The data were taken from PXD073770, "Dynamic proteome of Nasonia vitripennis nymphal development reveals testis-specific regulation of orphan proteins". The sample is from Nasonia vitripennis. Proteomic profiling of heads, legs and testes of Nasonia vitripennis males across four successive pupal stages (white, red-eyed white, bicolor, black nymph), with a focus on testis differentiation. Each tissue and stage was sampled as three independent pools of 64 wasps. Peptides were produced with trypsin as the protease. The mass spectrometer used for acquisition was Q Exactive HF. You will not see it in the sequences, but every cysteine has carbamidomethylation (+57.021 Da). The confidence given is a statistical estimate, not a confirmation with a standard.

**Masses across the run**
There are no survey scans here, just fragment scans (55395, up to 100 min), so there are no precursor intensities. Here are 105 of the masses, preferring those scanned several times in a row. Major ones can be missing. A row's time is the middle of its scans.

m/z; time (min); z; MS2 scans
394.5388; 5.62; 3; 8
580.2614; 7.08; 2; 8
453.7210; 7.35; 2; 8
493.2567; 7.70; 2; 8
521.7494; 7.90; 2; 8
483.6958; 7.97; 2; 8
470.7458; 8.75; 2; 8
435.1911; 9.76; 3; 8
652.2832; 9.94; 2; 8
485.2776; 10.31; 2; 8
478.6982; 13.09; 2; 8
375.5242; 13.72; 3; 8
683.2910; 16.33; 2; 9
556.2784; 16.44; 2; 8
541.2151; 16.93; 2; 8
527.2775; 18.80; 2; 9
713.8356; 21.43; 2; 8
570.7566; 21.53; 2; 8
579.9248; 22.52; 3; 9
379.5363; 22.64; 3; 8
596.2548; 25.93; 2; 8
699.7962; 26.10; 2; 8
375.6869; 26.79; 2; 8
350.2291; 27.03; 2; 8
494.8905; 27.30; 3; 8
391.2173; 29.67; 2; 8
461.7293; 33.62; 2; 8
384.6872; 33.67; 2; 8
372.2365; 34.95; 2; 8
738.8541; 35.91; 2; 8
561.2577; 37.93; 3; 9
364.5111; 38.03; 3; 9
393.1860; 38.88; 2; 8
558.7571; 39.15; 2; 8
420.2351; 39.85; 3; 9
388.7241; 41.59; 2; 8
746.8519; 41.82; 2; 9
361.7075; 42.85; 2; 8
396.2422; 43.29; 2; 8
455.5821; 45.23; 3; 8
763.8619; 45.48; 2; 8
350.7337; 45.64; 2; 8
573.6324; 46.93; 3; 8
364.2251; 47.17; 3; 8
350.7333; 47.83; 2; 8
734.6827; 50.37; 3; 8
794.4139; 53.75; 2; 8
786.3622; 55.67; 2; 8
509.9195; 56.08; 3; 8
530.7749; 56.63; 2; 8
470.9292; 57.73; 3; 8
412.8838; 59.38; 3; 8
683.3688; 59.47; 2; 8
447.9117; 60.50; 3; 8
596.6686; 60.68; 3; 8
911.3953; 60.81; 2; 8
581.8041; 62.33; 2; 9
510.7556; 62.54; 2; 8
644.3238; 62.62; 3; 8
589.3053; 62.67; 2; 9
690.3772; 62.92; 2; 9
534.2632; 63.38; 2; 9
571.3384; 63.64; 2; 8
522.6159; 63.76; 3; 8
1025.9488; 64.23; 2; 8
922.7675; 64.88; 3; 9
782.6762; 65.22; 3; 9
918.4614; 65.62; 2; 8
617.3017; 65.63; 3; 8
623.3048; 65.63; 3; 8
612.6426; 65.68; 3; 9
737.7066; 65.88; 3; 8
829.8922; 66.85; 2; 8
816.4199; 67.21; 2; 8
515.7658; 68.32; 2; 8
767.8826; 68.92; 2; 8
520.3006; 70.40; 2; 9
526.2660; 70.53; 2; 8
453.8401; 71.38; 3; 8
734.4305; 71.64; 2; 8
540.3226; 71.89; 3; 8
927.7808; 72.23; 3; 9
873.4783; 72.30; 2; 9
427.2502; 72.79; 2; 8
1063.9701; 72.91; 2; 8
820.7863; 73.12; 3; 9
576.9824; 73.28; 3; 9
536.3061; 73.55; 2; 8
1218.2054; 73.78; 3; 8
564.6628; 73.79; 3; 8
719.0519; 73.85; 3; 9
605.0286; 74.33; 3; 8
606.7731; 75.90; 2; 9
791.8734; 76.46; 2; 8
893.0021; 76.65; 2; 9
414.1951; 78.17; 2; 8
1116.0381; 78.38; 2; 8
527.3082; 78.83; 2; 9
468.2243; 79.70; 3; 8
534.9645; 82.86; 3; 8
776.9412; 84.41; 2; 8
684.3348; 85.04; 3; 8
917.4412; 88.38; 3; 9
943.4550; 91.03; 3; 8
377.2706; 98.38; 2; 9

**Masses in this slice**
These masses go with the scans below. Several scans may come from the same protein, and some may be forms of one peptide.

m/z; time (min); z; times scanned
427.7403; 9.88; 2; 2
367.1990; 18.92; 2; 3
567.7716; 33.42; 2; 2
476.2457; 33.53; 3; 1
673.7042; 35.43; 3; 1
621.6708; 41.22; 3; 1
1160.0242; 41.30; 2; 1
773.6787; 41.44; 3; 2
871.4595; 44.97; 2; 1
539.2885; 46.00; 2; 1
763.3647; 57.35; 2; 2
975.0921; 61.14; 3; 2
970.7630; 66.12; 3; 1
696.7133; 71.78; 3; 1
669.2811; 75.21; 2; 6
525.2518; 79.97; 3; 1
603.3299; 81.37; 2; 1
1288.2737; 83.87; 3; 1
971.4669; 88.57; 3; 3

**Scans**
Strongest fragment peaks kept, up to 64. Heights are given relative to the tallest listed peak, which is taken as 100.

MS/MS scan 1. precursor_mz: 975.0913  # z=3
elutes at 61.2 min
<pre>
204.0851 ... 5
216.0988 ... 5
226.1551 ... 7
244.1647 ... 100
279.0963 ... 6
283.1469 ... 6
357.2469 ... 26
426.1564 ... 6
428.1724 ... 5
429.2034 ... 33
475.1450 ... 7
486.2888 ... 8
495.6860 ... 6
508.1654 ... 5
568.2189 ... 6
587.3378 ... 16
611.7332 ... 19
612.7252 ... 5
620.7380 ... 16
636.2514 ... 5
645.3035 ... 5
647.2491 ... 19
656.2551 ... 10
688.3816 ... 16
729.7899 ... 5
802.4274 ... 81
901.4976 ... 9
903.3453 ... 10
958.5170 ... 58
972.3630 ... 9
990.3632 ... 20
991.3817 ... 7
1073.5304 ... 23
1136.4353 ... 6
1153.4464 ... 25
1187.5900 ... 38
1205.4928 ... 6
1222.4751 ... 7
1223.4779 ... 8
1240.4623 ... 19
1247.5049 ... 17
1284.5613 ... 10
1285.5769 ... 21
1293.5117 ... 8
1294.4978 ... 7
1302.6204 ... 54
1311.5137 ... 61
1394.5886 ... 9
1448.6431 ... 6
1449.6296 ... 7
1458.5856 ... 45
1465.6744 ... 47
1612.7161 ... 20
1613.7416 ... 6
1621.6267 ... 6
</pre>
Candidate: KGQDPDM(ox)DSYSAFYDNDGVNTTELPK
How sure: very strong
Annotated peaks: 244.1647 y2, 802.4274 y7, 1311.5137 b12, 958.5170 y9, 1302.6204 y12, 1465.6744 y13, 1458.5856 b13, 1187.5900 y11, 429.2034 b4, 357.2469 y3, 1153.4464 b10, 1073.5304 y10, 1285.5769 y12-NH3, 1612.7161 y14, 990.3632 b9, 611.7332 b11-H2O^2, 647.2491 b12-H2O^2, 1240.4623 b11, 1247.5049 b12-CH4SO, 620.7380 b11^2, 688.3816 y6, 587.3378 y5, 656.2551 b12^2, 903.3453 b8, 901.4976 y8, 972.3630 b9-H2O, 1293.5117 b12-H2O, 486.2888 y4, 1223.4779 b11-H2O iso1, 1294.4978 b12-NH3, 1222.4751 b11-H2O, 226.1551 y2-H2O, 475.1450 internal DPDM(ox), 1621.6267 b14, 1448.6431 y13-NH3, 495.6860 b9^2, 279.0963 internal YD, 1136.4353 b10-NH3, 568.2189 b10-H2O^2, 508.1654 internal YDND, 729.7899 b13^2

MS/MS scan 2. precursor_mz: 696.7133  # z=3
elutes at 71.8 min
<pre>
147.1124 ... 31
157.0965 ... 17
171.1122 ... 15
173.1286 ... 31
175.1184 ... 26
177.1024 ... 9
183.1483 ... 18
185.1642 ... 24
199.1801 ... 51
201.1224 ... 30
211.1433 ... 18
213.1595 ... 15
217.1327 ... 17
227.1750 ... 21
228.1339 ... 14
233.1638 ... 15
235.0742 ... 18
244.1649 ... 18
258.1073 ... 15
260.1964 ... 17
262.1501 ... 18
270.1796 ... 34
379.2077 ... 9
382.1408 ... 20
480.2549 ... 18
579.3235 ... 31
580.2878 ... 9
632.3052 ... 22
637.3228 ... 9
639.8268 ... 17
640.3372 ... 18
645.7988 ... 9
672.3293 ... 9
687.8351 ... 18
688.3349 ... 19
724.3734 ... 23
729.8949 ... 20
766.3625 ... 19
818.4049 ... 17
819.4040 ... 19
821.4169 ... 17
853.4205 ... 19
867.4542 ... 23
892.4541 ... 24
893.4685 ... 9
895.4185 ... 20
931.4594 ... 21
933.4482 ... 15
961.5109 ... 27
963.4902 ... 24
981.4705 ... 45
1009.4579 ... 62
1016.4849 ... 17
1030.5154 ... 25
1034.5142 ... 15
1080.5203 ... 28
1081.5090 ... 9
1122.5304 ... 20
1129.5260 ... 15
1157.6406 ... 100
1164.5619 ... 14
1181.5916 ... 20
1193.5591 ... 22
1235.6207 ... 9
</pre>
Candidate: VGFGTVQEIPVSLEDKELK
How sure: strong
Annotated peaks: 1157.6406 y10, 147.1124 y1, 579.3235 y10^2, 961.5109 y8, 818.4049 b8, 260.1964 y2, 157.0965 b2, 672.3293 b7-NH3
Likely also present: GVLINEEFLDSR, charge 2, m/z 696.36; its peaks: 175.1184 y1, 262.1501 y2, 270.1796 b3, 895.4185 y7, 1009.4579 y8, 1235.6207 y10

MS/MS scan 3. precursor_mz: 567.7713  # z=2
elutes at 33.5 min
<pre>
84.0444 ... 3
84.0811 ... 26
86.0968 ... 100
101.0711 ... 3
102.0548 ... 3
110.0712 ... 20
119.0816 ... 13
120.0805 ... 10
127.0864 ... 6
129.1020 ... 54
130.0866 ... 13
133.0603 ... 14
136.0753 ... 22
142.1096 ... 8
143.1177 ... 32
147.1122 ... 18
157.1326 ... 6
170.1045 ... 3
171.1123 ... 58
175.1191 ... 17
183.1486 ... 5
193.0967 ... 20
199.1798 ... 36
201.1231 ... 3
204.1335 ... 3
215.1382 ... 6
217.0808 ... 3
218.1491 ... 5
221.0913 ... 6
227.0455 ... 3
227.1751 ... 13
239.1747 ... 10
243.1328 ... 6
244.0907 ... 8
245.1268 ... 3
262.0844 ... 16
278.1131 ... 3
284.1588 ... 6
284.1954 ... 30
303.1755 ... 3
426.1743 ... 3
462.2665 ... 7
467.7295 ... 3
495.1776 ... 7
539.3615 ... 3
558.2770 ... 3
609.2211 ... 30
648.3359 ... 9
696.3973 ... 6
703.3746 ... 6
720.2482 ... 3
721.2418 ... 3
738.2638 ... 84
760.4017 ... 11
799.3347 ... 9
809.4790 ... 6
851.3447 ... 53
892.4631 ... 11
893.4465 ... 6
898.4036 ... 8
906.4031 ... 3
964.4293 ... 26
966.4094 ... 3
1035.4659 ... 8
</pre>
Candidate: VALIENCCR
How sure: very strong
Annotated peaks: 86.0968 Imm-L/I, 738.2638 y5, 171.1123 b2, 851.3447 y6, 199.1798 internal LI-CO, 143.1177 a2, 284.1954 b3, 609.2211 y4, 964.4293 y7, 175.1191 y1, 227.1751 internal LI, 244.0907 internal EN, 1035.4659 y8, 495.1776 y3, 243.1328 internal IE, 215.1382 internal IE-CO, 720.2482 y5-H2O, 426.1743 y6^2, 721.2418 y5-NH3, 84.0444 Imm-E-H2O, 102.0548 Imm-E

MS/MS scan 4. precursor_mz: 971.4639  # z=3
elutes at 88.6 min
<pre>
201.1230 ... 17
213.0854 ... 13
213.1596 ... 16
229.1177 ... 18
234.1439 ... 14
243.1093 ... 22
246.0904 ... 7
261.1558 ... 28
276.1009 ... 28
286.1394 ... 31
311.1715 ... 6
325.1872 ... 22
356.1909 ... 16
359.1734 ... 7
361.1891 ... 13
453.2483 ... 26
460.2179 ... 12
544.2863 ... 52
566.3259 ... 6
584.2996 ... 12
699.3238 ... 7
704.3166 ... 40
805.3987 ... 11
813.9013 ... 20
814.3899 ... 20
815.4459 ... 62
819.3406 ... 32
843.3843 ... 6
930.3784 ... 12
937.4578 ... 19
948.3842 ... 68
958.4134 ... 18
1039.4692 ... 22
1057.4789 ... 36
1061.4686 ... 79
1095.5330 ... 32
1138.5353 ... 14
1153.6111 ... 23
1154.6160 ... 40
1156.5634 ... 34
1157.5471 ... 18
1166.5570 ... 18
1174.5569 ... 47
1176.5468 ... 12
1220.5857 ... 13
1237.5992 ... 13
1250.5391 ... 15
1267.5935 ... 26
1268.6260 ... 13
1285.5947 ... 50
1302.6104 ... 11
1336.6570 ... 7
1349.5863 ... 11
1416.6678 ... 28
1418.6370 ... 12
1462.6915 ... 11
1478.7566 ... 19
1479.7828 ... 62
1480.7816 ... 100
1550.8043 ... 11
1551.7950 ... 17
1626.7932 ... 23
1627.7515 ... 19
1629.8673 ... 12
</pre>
Candidate: DLGLGQDGSDVVEPINQLIEDCPWNK with an M+1 precursor
How sure: very strong
Annotated peaks: 1061.4686 y8, 948.3842 y7, 544.2863 y4, 1285.5947 b13, 1174.5569 y9, 704.3166 y5, 1057.4789 b11, 819.3406 y6, 286.1394 b3, 1416.6678 y11, 261.1558 y2, 453.2483 internal PINQ, 1267.5935 b13-H2O, 1626.7932 y13, 1039.4692 b11-H2O, 243.1093 internal NQ, 325.1872 internal PIN, 813.9013 y13^2, 958.4134 b10, 229.1177 b2, 201.1230 a2, 356.1909 internal INQ, 1138.5353 b12-H2O, 930.3784 y7-H2O, 584.2996 b6, 1302.6104 y10, 699.3238 b7, 566.3259 internal PINQL, 843.3843 b9

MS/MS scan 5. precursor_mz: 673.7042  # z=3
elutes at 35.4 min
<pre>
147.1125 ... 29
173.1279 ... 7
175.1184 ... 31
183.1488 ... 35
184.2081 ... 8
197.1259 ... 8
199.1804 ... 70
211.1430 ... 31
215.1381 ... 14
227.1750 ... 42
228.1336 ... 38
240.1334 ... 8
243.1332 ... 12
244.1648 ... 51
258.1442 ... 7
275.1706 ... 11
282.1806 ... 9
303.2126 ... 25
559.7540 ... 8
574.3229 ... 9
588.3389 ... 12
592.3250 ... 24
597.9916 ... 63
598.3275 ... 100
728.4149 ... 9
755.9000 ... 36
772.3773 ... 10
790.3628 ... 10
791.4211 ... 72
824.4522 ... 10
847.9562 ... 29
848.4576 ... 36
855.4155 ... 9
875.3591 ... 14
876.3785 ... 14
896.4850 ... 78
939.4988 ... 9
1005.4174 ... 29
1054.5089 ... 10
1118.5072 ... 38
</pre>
Candidate: GGLPLATENVKDHVVGEKR
How sure: very strong
Annotated peaks: 598.3275 y16^3 iso1, 896.4850 y16^2, 791.4211 y14^2, 597.9916 y16^3, 228.1336 b3, 755.9000 y13^2, 848.4576 y15^2 iso1, 183.1488 internal LP-CO, 175.1184 y1, 211.1430 internal LP, 847.9562 y15^2, 303.2126 y2, 588.3389 y5, 282.1806 internal PLA, 939.4988 y8, 240.1334 internal EK-H2O, 258.1442 internal EK

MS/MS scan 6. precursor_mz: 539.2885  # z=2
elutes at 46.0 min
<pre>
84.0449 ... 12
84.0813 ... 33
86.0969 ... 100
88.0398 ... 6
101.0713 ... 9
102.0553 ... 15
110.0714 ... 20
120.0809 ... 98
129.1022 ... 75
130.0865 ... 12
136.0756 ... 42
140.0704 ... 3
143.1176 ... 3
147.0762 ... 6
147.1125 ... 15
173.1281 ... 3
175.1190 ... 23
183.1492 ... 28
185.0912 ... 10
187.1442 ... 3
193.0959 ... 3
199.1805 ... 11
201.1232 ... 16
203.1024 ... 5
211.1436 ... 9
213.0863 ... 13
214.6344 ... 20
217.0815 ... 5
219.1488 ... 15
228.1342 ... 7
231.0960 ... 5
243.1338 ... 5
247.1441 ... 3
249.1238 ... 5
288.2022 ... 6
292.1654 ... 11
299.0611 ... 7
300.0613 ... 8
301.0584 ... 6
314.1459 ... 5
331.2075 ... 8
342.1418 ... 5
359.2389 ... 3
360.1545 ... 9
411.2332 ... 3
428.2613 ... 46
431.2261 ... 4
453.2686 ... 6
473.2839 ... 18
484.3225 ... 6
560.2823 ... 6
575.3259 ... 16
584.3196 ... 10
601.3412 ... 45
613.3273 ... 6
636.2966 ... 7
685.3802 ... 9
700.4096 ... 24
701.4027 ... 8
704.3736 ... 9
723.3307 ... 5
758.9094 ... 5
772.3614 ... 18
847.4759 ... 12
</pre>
Candidate: ETFVQNALR
How sure: very strong
Annotated peaks: 86.0969 Imm-L/I, 120.0809 Imm-F, 601.3412 y5, 700.4096 y6, 175.1190 y1, 772.3614 b7-H2O, 473.2839 y4, 219.1488 internal FV-CO, 102.0553 a1, 213.0863 b2-H2O, 847.4759 y7, 84.0449 Imm-E-H2O, 584.3196 y5-NH3, 101.0713 Imm-Q, 360.1545 b3-H2O, 228.1342 internal VQ, 288.2022 y2, 203.1024 a2, 249.1238 internal TF, 231.0960 b2, 314.1459 internal QNA, 247.1441 internal FV, 359.2389 y3

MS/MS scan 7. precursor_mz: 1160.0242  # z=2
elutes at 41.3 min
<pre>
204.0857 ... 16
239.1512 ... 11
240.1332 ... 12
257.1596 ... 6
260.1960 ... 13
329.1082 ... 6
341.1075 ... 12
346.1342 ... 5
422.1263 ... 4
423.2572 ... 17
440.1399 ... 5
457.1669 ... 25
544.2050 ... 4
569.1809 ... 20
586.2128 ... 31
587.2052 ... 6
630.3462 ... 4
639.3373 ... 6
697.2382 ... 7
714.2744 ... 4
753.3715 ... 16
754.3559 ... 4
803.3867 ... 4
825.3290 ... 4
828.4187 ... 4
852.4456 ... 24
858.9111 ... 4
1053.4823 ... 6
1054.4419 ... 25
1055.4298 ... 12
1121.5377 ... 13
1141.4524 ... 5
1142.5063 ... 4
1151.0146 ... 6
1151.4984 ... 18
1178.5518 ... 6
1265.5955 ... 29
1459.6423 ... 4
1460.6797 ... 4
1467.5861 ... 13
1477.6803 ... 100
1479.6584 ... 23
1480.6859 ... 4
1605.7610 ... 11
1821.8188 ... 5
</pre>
Candidate: (ac)-GDNQEQKPDSGPGDVNSEYIK
How sure: very strong
Annotated peaks: 1477.6803 y14, 586.2128 b5, 1265.5955 y12, 1054.4419 b9, 457.1669 b4, 852.4456 y7, 569.1809 b5-NH3, 1151.4984 precursor-NH3^2, 423.2572 y3, 753.3715 y6, 1467.5861 b14, 260.1960 y2, 1121.5377 y10, 1605.7610 y15, 697.2382 b6-NH3, 1178.5518 y11, 1151.0146 precursor-H2O^2, 257.1596 internal QK, 329.1082 b3, 639.3373 y5, 440.1399 b4-NH3, 1460.6797 y14-NH3, 803.3867 y15^2, 1459.6423 y14-H2O, 858.9111 y16-NH3^2, 714.2744 b6, 825.3290 b7-NH3

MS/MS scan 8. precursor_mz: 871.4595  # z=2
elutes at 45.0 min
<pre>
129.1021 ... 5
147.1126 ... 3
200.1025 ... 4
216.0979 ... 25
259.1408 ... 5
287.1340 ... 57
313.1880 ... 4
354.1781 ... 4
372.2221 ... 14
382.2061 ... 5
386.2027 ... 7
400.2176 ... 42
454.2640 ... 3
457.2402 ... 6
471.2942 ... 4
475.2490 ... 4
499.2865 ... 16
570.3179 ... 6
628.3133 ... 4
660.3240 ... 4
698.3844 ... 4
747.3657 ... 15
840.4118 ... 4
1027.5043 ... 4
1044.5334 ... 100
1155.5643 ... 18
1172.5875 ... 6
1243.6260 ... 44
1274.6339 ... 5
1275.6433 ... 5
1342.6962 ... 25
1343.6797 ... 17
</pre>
Candidate: SGAAIVAQPSISNANVDK
How sure: very strong
Annotated peaks: 1044.5334 y10, 287.1340 b4, 1243.6260 y12, 400.2176 b5, 1342.6962 y13, 216.0979 b3, 1155.5643 y11-NH3, 499.2865 b6, 747.3657 y7, 372.2221 a5, 386.2027 internal ISNA, 570.3179 b7, 457.2402 y4-H2O, 1172.5875 y11, 129.1021 y1-H2O, 259.1408 a4, 382.2061 b5-H2O, 471.2942 a6, 1027.5043 y10-NH3, 698.3844 b8, 660.3240 y6, 475.2490 y4, 200.1025 internal AQ, 313.1880 internal GAAI, 147.1126 y1

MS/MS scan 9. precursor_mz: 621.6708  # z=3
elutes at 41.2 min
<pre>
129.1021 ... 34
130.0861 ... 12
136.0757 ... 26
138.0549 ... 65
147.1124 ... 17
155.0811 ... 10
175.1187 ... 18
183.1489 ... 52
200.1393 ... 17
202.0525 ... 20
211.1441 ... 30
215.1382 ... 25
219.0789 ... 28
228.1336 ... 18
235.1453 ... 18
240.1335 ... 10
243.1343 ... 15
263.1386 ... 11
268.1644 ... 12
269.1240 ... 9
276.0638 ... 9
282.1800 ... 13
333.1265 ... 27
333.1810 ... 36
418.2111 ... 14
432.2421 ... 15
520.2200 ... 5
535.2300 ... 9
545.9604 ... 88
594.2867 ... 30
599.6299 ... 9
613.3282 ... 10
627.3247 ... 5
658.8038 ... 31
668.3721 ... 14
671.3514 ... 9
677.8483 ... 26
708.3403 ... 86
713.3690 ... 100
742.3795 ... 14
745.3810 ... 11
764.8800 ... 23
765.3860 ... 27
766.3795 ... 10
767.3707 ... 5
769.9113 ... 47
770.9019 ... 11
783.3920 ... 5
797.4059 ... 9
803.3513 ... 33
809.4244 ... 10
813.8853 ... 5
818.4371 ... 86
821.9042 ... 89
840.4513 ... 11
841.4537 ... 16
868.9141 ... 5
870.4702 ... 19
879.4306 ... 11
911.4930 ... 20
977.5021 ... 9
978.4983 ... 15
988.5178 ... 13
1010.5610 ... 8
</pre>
Compared with scan 5, this peptide measures about 156.10 Da lighter. Recurring here: scan 5's b3. Moved by the same mass, divided by the ion's charge: scan 5's y2 to 147.1124 (y1 here), y5 to 432.2421 (y4 here), y8 to 783.3920 (y7 here), y13^2 to 677.8483 (y12^2 here), y14^2 to 713.3690 (y13^2 here).
Candidate: GGLPLATENVKDHVVGEK
How sure: very strong
Annotated peaks: 713.3690 y13^2, 545.9604 y15^3, 818.4371 y15^2, 769.9113 y14^2, 129.1021 y1-H2O, 765.3860 y7-H2O, 677.8483 y12^2, 911.4930 y8, 228.1336 b3, 147.1124 y1, 200.1393 a3, 432.2421 y4, 668.3721 y6, 282.1800 internal PLA, 268.1644 internal GLP, 130.0861 y1-NH3, 809.4244 y15-H2O^2, 1010.5610 y9, 627.3247 y11^2, 783.3920 y7

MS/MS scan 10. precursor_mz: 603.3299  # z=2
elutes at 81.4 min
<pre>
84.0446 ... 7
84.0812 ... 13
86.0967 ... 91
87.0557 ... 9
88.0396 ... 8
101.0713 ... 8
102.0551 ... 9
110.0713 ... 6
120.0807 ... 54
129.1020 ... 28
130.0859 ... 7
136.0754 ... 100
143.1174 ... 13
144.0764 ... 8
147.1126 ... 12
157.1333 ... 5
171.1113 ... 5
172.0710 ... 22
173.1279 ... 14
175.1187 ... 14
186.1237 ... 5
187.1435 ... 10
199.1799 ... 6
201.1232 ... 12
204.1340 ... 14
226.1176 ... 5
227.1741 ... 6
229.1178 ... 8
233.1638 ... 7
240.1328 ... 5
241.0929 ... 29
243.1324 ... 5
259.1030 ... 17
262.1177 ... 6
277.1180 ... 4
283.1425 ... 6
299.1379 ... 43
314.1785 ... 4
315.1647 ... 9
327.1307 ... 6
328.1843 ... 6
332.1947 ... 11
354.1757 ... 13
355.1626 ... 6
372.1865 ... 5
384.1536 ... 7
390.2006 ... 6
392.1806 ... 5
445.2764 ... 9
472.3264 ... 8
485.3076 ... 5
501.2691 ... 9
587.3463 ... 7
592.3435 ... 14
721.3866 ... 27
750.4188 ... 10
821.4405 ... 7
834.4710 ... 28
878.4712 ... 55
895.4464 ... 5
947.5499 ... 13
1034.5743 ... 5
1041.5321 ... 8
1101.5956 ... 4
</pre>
Candidate: NGSLLEFLQGK
How sure: very strong
Annotated peaks: 86.0967 Imm-L/I, 120.0807 Imm-F, 241.0929 b3-H2O, 834.4710 y7, 129.1020 y1-H2O, 721.3866 y6, 172.0710 b2, 259.1030 b3, 204.1340 y2, 173.1279 internal SL-CO, 592.3435 y5, 84.0812 Imm-K-NH3, 354.1757 b4-H2O, 947.5499 y8, 147.1126 y1, 201.1232 internal SL, 332.1947 y3, 445.2764 y4, 87.0557 a1, 315.1647 y3-NH3, 102.0551 Imm-E, 101.0713 Imm-Q, 1041.5321 b10-H2O, 144.0764 a2, 130.0859 y1-NH3, 84.0446 Imm-E-H2O, 390.2006 internal LEF, 227.1741 internal LL, 355.1626 b4-NH3, 199.1799 internal LL-CO, 243.1324 internal LE, 186.1237 y2-H2O, 372.1865 b4, 277.1180 internal EF

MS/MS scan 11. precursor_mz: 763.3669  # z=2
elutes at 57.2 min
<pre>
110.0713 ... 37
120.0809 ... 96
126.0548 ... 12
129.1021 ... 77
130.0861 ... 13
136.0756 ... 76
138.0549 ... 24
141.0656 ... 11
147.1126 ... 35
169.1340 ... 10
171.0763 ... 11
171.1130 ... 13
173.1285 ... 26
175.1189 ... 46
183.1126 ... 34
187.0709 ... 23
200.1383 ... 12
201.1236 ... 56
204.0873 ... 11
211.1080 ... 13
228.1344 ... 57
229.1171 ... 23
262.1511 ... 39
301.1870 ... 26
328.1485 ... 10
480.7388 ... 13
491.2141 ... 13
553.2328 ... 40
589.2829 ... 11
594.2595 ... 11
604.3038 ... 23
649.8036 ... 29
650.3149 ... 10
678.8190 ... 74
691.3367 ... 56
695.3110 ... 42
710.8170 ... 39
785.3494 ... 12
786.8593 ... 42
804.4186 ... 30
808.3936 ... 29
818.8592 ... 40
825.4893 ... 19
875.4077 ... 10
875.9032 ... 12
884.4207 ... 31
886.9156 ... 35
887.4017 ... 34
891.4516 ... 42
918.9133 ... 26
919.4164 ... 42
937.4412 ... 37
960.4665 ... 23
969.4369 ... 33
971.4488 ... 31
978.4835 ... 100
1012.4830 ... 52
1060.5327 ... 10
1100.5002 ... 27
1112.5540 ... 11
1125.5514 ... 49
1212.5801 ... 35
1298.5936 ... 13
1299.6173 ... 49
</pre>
Candidate: LNPTEYITSTACR
How sure: very strong
Annotated peaks: 136.0756 Imm-Y, 228.1344 b2, 175.1189 y1, 695.3110 y6, 971.4488 y8, 649.8036 y11^2, 808.3936 y7, 1100.5002 y9, 211.1080 b2-NH3, 1298.5936 y11, 200.1383 a2, 594.2595 y5

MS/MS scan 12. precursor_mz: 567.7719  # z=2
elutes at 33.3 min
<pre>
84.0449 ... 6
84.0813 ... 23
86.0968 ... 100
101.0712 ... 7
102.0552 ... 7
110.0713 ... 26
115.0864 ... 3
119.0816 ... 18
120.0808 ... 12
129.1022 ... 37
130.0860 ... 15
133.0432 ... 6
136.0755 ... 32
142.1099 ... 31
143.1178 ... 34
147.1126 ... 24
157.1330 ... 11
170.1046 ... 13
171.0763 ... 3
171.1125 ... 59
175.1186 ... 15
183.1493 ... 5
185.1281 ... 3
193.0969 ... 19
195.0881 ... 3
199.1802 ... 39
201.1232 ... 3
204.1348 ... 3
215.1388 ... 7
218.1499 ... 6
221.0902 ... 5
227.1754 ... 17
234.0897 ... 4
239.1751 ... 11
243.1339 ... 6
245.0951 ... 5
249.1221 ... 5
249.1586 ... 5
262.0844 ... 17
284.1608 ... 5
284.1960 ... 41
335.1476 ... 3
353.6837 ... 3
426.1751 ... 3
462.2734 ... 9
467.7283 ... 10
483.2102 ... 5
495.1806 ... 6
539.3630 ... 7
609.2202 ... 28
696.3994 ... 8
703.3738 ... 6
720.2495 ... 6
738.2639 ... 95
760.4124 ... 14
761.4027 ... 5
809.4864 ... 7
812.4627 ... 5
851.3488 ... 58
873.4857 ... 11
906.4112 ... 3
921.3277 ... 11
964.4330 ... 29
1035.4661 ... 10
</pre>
The same precursor as scan 3 and at about the same time. Shared peaks include that scan's y1, y3, y4, y5, y6, y6^2, y7 and y8.
Candidate: VALIENCCR
How sure: very strong
Annotated peaks: 86.0968 Imm-L/I, 738.2639 y5, 171.1125 b2, 851.3488 y6, 284.1960 b3, 199.1802 internal LI-CO, 143.1178 a2, 964.4330 y7, 609.2202 y4, 227.1754 internal LI, 175.1186 y1, 157.1330 internal AL-CO, 1035.4661 y8, 102.0552 Imm-E, 215.1388 internal IE-CO, 720.2495 y5-H2O, 84.0449 Imm-E-H2O, 133.0432 Imm-C(cam), 243.1339 internal IE, 495.1806 y3, 185.1281 internal AL, 426.1751 y6^2, 335.1476 y2

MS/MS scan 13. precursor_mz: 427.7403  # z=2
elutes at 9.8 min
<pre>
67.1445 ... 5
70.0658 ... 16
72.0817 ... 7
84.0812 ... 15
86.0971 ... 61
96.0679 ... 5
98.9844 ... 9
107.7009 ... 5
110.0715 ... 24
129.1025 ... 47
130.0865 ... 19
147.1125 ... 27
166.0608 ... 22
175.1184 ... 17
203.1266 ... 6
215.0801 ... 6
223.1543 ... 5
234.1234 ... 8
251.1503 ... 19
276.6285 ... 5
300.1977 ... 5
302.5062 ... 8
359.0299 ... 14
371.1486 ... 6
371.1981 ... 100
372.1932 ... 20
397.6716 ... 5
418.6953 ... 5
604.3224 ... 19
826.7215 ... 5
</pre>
Candidate: unassigned

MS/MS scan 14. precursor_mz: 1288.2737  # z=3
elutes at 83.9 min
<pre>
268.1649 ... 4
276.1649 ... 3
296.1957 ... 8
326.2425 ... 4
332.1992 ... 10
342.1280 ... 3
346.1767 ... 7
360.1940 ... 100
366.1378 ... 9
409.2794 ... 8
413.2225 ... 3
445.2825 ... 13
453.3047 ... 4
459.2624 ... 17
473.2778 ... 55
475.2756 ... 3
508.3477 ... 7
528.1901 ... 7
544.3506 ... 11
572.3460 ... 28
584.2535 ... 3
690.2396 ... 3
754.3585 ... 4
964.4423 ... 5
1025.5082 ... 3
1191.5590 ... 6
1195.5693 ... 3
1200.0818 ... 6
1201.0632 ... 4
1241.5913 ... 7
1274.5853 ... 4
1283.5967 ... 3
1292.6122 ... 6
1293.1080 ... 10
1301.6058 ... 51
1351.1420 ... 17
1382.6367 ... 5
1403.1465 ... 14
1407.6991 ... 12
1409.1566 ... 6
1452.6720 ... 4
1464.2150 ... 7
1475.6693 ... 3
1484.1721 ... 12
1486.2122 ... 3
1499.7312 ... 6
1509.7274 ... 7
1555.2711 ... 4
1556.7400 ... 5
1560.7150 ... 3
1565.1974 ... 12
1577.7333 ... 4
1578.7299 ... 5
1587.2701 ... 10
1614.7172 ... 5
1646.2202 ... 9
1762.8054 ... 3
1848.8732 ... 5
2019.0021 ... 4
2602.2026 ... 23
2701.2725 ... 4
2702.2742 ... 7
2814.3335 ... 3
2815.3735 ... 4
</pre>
Candidate: none found

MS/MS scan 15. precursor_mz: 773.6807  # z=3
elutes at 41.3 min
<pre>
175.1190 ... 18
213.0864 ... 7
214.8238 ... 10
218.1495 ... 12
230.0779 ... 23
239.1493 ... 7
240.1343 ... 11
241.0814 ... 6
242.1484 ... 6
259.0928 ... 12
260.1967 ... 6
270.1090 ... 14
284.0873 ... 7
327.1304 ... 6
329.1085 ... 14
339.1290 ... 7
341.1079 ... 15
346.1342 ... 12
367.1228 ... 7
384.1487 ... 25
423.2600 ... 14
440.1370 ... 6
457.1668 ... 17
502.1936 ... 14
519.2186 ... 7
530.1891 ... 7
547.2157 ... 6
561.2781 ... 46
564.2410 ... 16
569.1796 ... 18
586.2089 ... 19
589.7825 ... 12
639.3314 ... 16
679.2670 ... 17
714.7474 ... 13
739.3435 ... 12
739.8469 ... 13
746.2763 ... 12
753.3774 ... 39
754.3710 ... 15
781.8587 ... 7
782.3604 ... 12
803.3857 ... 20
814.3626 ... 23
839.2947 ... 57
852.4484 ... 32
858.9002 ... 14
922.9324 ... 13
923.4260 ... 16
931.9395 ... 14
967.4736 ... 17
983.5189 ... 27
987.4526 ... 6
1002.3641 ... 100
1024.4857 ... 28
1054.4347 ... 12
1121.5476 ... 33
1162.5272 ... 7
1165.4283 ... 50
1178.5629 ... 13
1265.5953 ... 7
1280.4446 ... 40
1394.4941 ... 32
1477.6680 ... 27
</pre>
The same neutral mass as scan 7, at another charge and at about the same time. Recurring here: scan 7's y5, y6, y7, y10, y11, y12, y14 and y15^2.
Candidate: (ac)-GDNQEQKPDSGPGDVNSEYIK
How sure: very strong
Annotated peaks: 561.2781 y10^2, 753.3774 y6, 1121.5476 y10, 852.4484 y7, 1024.4857 y9, 1477.6680 y14, 230.0779 internal DN, 803.3857 y15^2, 586.2089 b5, 569.1796 b5-NH3, 457.1668 b4, 967.4736 y8, 639.3314 y5, 923.4260 y17-NH3^2, 858.9002 y16-NH3^2, 423.2600 y3, 931.9395 y17^2, 329.1085 b3, 270.1090 internal PGD, 1178.5629 y11, 739.8469 y14^2 iso1, 922.9324 y17-H2O^2, 739.3435 y14^2, 589.7825 y11^2, 1054.4347 b9, 213.0864 internal PD, 519.2186 b9-NH3^2, 1265.5953 y12, 987.4526 y18-NH3^2, 327.1304 internal GPGD, 260.1967 y2, 440.1370 b4-NH3

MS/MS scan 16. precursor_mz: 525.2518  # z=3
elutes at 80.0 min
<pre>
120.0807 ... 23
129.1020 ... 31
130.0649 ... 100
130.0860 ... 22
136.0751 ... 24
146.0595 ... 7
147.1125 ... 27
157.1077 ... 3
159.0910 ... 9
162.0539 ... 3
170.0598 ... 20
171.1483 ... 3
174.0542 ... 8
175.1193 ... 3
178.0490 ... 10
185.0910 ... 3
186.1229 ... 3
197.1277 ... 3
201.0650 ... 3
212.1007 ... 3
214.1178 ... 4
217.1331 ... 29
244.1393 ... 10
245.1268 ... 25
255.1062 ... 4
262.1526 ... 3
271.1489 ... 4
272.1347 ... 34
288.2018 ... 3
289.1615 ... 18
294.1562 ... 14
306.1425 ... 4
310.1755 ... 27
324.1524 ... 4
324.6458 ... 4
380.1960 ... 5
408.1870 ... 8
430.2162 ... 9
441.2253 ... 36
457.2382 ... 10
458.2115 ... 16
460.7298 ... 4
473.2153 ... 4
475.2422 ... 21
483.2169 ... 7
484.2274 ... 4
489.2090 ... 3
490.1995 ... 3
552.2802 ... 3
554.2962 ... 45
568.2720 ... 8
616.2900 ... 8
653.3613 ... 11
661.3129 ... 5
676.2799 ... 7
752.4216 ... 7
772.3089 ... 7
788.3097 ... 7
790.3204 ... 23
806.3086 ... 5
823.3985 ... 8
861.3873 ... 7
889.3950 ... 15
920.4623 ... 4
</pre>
Candidate: unassigned

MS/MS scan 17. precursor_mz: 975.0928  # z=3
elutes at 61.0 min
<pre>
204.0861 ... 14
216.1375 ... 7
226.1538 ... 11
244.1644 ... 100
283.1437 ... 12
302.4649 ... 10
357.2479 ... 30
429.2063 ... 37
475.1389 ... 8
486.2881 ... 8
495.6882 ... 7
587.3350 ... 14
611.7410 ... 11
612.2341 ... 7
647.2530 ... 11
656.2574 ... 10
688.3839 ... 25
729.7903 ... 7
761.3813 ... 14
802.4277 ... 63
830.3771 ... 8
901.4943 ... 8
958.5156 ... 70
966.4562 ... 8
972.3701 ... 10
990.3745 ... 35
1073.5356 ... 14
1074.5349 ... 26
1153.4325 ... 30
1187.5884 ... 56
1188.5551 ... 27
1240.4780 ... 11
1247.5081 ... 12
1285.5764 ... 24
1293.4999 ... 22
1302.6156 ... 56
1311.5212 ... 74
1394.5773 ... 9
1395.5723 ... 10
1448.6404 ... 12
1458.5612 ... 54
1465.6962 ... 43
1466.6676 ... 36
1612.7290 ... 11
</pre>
The same precursor as scan 1 and at about the same time. The peaks in common include that scan's y7, y8, y9, y10, y11, y12, y13 and y14.
Candidate: KGQDPDM(ox)DSYSAFYDNDGVNTTELPK
How sure: very strong
Annotated peaks: 244.1644 y2, 1311.5212 b12, 958.5156 y9, 802.4277 y7, 1302.6156 y12, 1187.5884 y11, 1458.5612 b13, 1465.6962 y13, 429.2063 b4, 990.3745 b9, 357.2479 y3, 1153.4325 b10, 688.3839 y6, 1285.5764 y12-NH3, 1293.4999 b12-H2O, 1073.5356 y10, 587.3350 y5, 1448.6404 y13-NH3, 1247.5081 b12-CH4SO, 1612.7290 y14, 1240.4780 b11, 647.2530 b12-H2O^2, 226.1538 y2-H2O, 611.7410 b11-H2O^2, 656.2574 b12^2, 972.3701 b9-H2O, 1395.5723 b13-CH4SO iso1, 1394.5773 b13-CH4SO, 901.4943 y8, 486.2881 y4, 612.2341 b11-NH3^2, 729.7903 b13^2, 495.6882 b9^2

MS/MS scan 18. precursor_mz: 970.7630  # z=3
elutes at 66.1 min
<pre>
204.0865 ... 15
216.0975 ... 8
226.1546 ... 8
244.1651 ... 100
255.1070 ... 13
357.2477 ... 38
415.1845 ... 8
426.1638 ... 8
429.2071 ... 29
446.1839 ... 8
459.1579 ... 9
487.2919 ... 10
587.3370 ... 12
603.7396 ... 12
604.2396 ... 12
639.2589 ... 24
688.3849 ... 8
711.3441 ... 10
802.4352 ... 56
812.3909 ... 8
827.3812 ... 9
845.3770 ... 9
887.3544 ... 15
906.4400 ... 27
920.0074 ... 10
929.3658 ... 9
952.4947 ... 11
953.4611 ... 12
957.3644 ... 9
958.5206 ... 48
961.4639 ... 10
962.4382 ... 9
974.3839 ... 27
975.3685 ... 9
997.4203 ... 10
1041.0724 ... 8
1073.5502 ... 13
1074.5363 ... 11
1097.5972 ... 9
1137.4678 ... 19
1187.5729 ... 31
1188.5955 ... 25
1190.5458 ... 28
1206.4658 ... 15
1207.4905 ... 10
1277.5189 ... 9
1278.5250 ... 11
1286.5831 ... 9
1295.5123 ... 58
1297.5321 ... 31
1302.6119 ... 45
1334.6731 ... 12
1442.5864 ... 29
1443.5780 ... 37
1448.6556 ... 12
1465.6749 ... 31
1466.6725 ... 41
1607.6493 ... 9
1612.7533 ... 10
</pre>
Candidate: KGQDPDMDSYSAFYDNDGVNTTELPK with an M+3 precursor
How sure: very strong
Annotated peaks: 244.1651 y2, 1295.5123 b12, 802.4352 y7, 958.5206 y9, 1302.6119 y12, 1466.6725 y13 iso1, 357.2477 y3, 1443.5780 b13 iso1, 1297.5321 y23^2, 1187.5729 y11, 1465.6749 y13, 1442.5864 b13, 429.2071 b4, 974.3839 b9, 639.2589 b12-H2O^2, 887.3544 b8, 1206.4658 b11-H2O, 1073.5502 y10, 587.3370 y5, 604.2396 b11-H2O^2 iso1, 603.7396 b11-H2O^2, 1448.6556 y13-NH3, 1278.5250 b12-H2O iso1, 1612.7533 y14, 975.3685 b17^2, 1277.5189 b12-H2O, 957.3644 b9-NH3, 446.1839 internal NTTE, 688.3849 y6, 216.0975 internal NT, 426.1638 internal FYD, 226.1546 y2-H2O

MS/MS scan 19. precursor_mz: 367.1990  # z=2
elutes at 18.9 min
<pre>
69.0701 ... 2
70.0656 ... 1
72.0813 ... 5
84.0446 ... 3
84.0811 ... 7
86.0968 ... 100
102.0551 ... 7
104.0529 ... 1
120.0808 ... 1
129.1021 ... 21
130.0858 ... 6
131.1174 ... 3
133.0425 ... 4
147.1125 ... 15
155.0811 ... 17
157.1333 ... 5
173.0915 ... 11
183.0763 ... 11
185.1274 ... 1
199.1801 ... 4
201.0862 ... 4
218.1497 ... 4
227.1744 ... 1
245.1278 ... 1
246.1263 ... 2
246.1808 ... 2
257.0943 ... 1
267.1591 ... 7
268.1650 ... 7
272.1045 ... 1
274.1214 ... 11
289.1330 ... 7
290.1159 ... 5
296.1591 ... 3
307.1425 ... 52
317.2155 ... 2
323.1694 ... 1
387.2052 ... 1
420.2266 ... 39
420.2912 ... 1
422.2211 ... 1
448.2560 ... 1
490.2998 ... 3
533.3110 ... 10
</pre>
Candidate: unidentified

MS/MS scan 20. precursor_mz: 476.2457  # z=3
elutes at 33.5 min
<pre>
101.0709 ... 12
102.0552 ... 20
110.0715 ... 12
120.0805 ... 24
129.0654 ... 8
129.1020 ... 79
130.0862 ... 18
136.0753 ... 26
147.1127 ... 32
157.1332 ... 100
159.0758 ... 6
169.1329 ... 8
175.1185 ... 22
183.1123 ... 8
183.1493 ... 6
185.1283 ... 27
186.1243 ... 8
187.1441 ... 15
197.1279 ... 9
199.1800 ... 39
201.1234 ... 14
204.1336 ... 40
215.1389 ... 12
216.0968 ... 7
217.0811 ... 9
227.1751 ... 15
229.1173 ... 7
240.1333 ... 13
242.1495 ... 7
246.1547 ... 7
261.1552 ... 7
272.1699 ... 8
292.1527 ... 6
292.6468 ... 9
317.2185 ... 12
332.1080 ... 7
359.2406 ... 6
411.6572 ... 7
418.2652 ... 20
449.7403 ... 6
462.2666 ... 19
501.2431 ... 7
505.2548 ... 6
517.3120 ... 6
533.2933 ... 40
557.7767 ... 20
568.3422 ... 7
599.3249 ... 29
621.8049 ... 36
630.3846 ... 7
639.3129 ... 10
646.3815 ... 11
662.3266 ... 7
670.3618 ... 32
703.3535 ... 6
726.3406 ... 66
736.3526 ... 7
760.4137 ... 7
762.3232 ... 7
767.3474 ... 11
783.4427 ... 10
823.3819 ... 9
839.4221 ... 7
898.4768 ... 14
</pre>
Candidate: AIGASEDLAHSSIR
How sure: very strong
Annotated peaks: 157.1332 a2, 621.8049 y12^2, 670.3618 y6, 599.3249 y5, 185.1283 b2, 175.1185 y1, 102.0552 Imm-E, 557.7767 y10^2, 462.2666 y4, 898.4768 y8, 110.0715 Imm-H, 783.4427 y7, 242.1495 b3, 332.1080 internal SED, 216.0968 internal GAS, 449.7403 y8^2, 505.2548 y9-H2O^2

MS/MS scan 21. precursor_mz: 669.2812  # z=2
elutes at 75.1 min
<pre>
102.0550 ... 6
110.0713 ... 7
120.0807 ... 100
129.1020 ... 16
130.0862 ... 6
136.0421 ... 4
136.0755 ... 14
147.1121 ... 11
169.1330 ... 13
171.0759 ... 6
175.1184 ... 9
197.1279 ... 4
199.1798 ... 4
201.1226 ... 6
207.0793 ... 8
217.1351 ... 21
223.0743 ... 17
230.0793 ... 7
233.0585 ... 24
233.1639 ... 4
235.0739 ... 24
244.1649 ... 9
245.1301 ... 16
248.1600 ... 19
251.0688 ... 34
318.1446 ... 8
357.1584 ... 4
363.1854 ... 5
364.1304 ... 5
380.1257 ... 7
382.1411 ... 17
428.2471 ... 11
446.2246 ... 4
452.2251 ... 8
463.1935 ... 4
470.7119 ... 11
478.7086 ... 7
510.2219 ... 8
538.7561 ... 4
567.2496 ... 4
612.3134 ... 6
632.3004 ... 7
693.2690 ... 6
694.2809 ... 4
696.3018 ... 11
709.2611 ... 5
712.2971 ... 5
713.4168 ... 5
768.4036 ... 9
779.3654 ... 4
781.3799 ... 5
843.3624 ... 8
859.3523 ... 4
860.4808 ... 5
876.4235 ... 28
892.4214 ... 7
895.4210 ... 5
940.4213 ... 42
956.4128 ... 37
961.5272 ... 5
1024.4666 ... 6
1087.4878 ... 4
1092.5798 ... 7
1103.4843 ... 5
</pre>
Candidate: none found

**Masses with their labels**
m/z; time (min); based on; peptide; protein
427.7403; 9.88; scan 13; not assigned; -
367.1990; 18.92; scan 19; not assigned; -
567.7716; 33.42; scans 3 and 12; VALIENCCR; nicotinamidase (A0A7M7QGG7)
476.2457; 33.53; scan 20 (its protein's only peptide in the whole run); AIGASEDLAHSSIR; cysteine desulfurase (A0A7M7HIK6) (rests on one peptide)
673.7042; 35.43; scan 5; GGLPLATENVKDHVVGEKR; nicotinamidase (A0A7M7QGG7)
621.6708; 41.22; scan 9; GGLPLATENVKDHVVGEK; nicotinamidase (A0A7M7QGG7)
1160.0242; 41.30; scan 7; (ac)-GDNQEQKPDSGPGDVNSEYIK; Small ubiquitin-related modifier (A0A7M7G8N8)
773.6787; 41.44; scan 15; (ac)-GDNQEQKPDSGPGDVNSEYIK; Small ubiquitin-related modifier (A0A7M7G8N8)
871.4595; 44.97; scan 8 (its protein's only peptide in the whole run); SGAAIVAQPSISNANVDK; ER membrane protein complex subunit 10 (A0A7M7LM59) (rests on one peptide)
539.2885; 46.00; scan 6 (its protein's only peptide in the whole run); ETFVQNALR; Golgi to ER traffic protein 4 homolog (A0A7M6W5X6) (rests on one peptide)
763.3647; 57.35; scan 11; LNPTEYITSTACR; SWI/SNF complex subunit SMARCC2 (A0A7M7H7W5)
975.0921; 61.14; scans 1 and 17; KGQDPDM(ox)DSYSAFYDNDGVNTTELPK; nicotinamidase (A0A7M7QGG7)
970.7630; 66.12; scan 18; KGQDPDMDSYSAFYDNDGVNTTELPK with an M+3 precursor; nicotinamidase (A0A7M7QGG7)
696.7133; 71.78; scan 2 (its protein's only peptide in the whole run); VGFGTVQEIPVSLEDKELK; TNase-like domain-containing protein (A0A7M7G914) (rests on one peptide)
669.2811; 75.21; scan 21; not assigned; -
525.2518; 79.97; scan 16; not assigned; -
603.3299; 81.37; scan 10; NGSLLEFLQGK; Tyrosine-protein kinase (A0A7M7GDP3)
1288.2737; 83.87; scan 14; not assigned; -
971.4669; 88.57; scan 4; DLGLGQDGSDVVEPINQLIEDCPWNK with an M+1 precursor; nicotinamidase (A0A7M7QGG7)

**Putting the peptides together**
- Scans 1, 3, 4, 5, 9, 12, 17 and 18: 5 peptides of nicotinamidase (100117284, A0A7M7QGG7). These scans cover residues 111-136, 217-242, 277-285 and 303-321 of its 346 residues.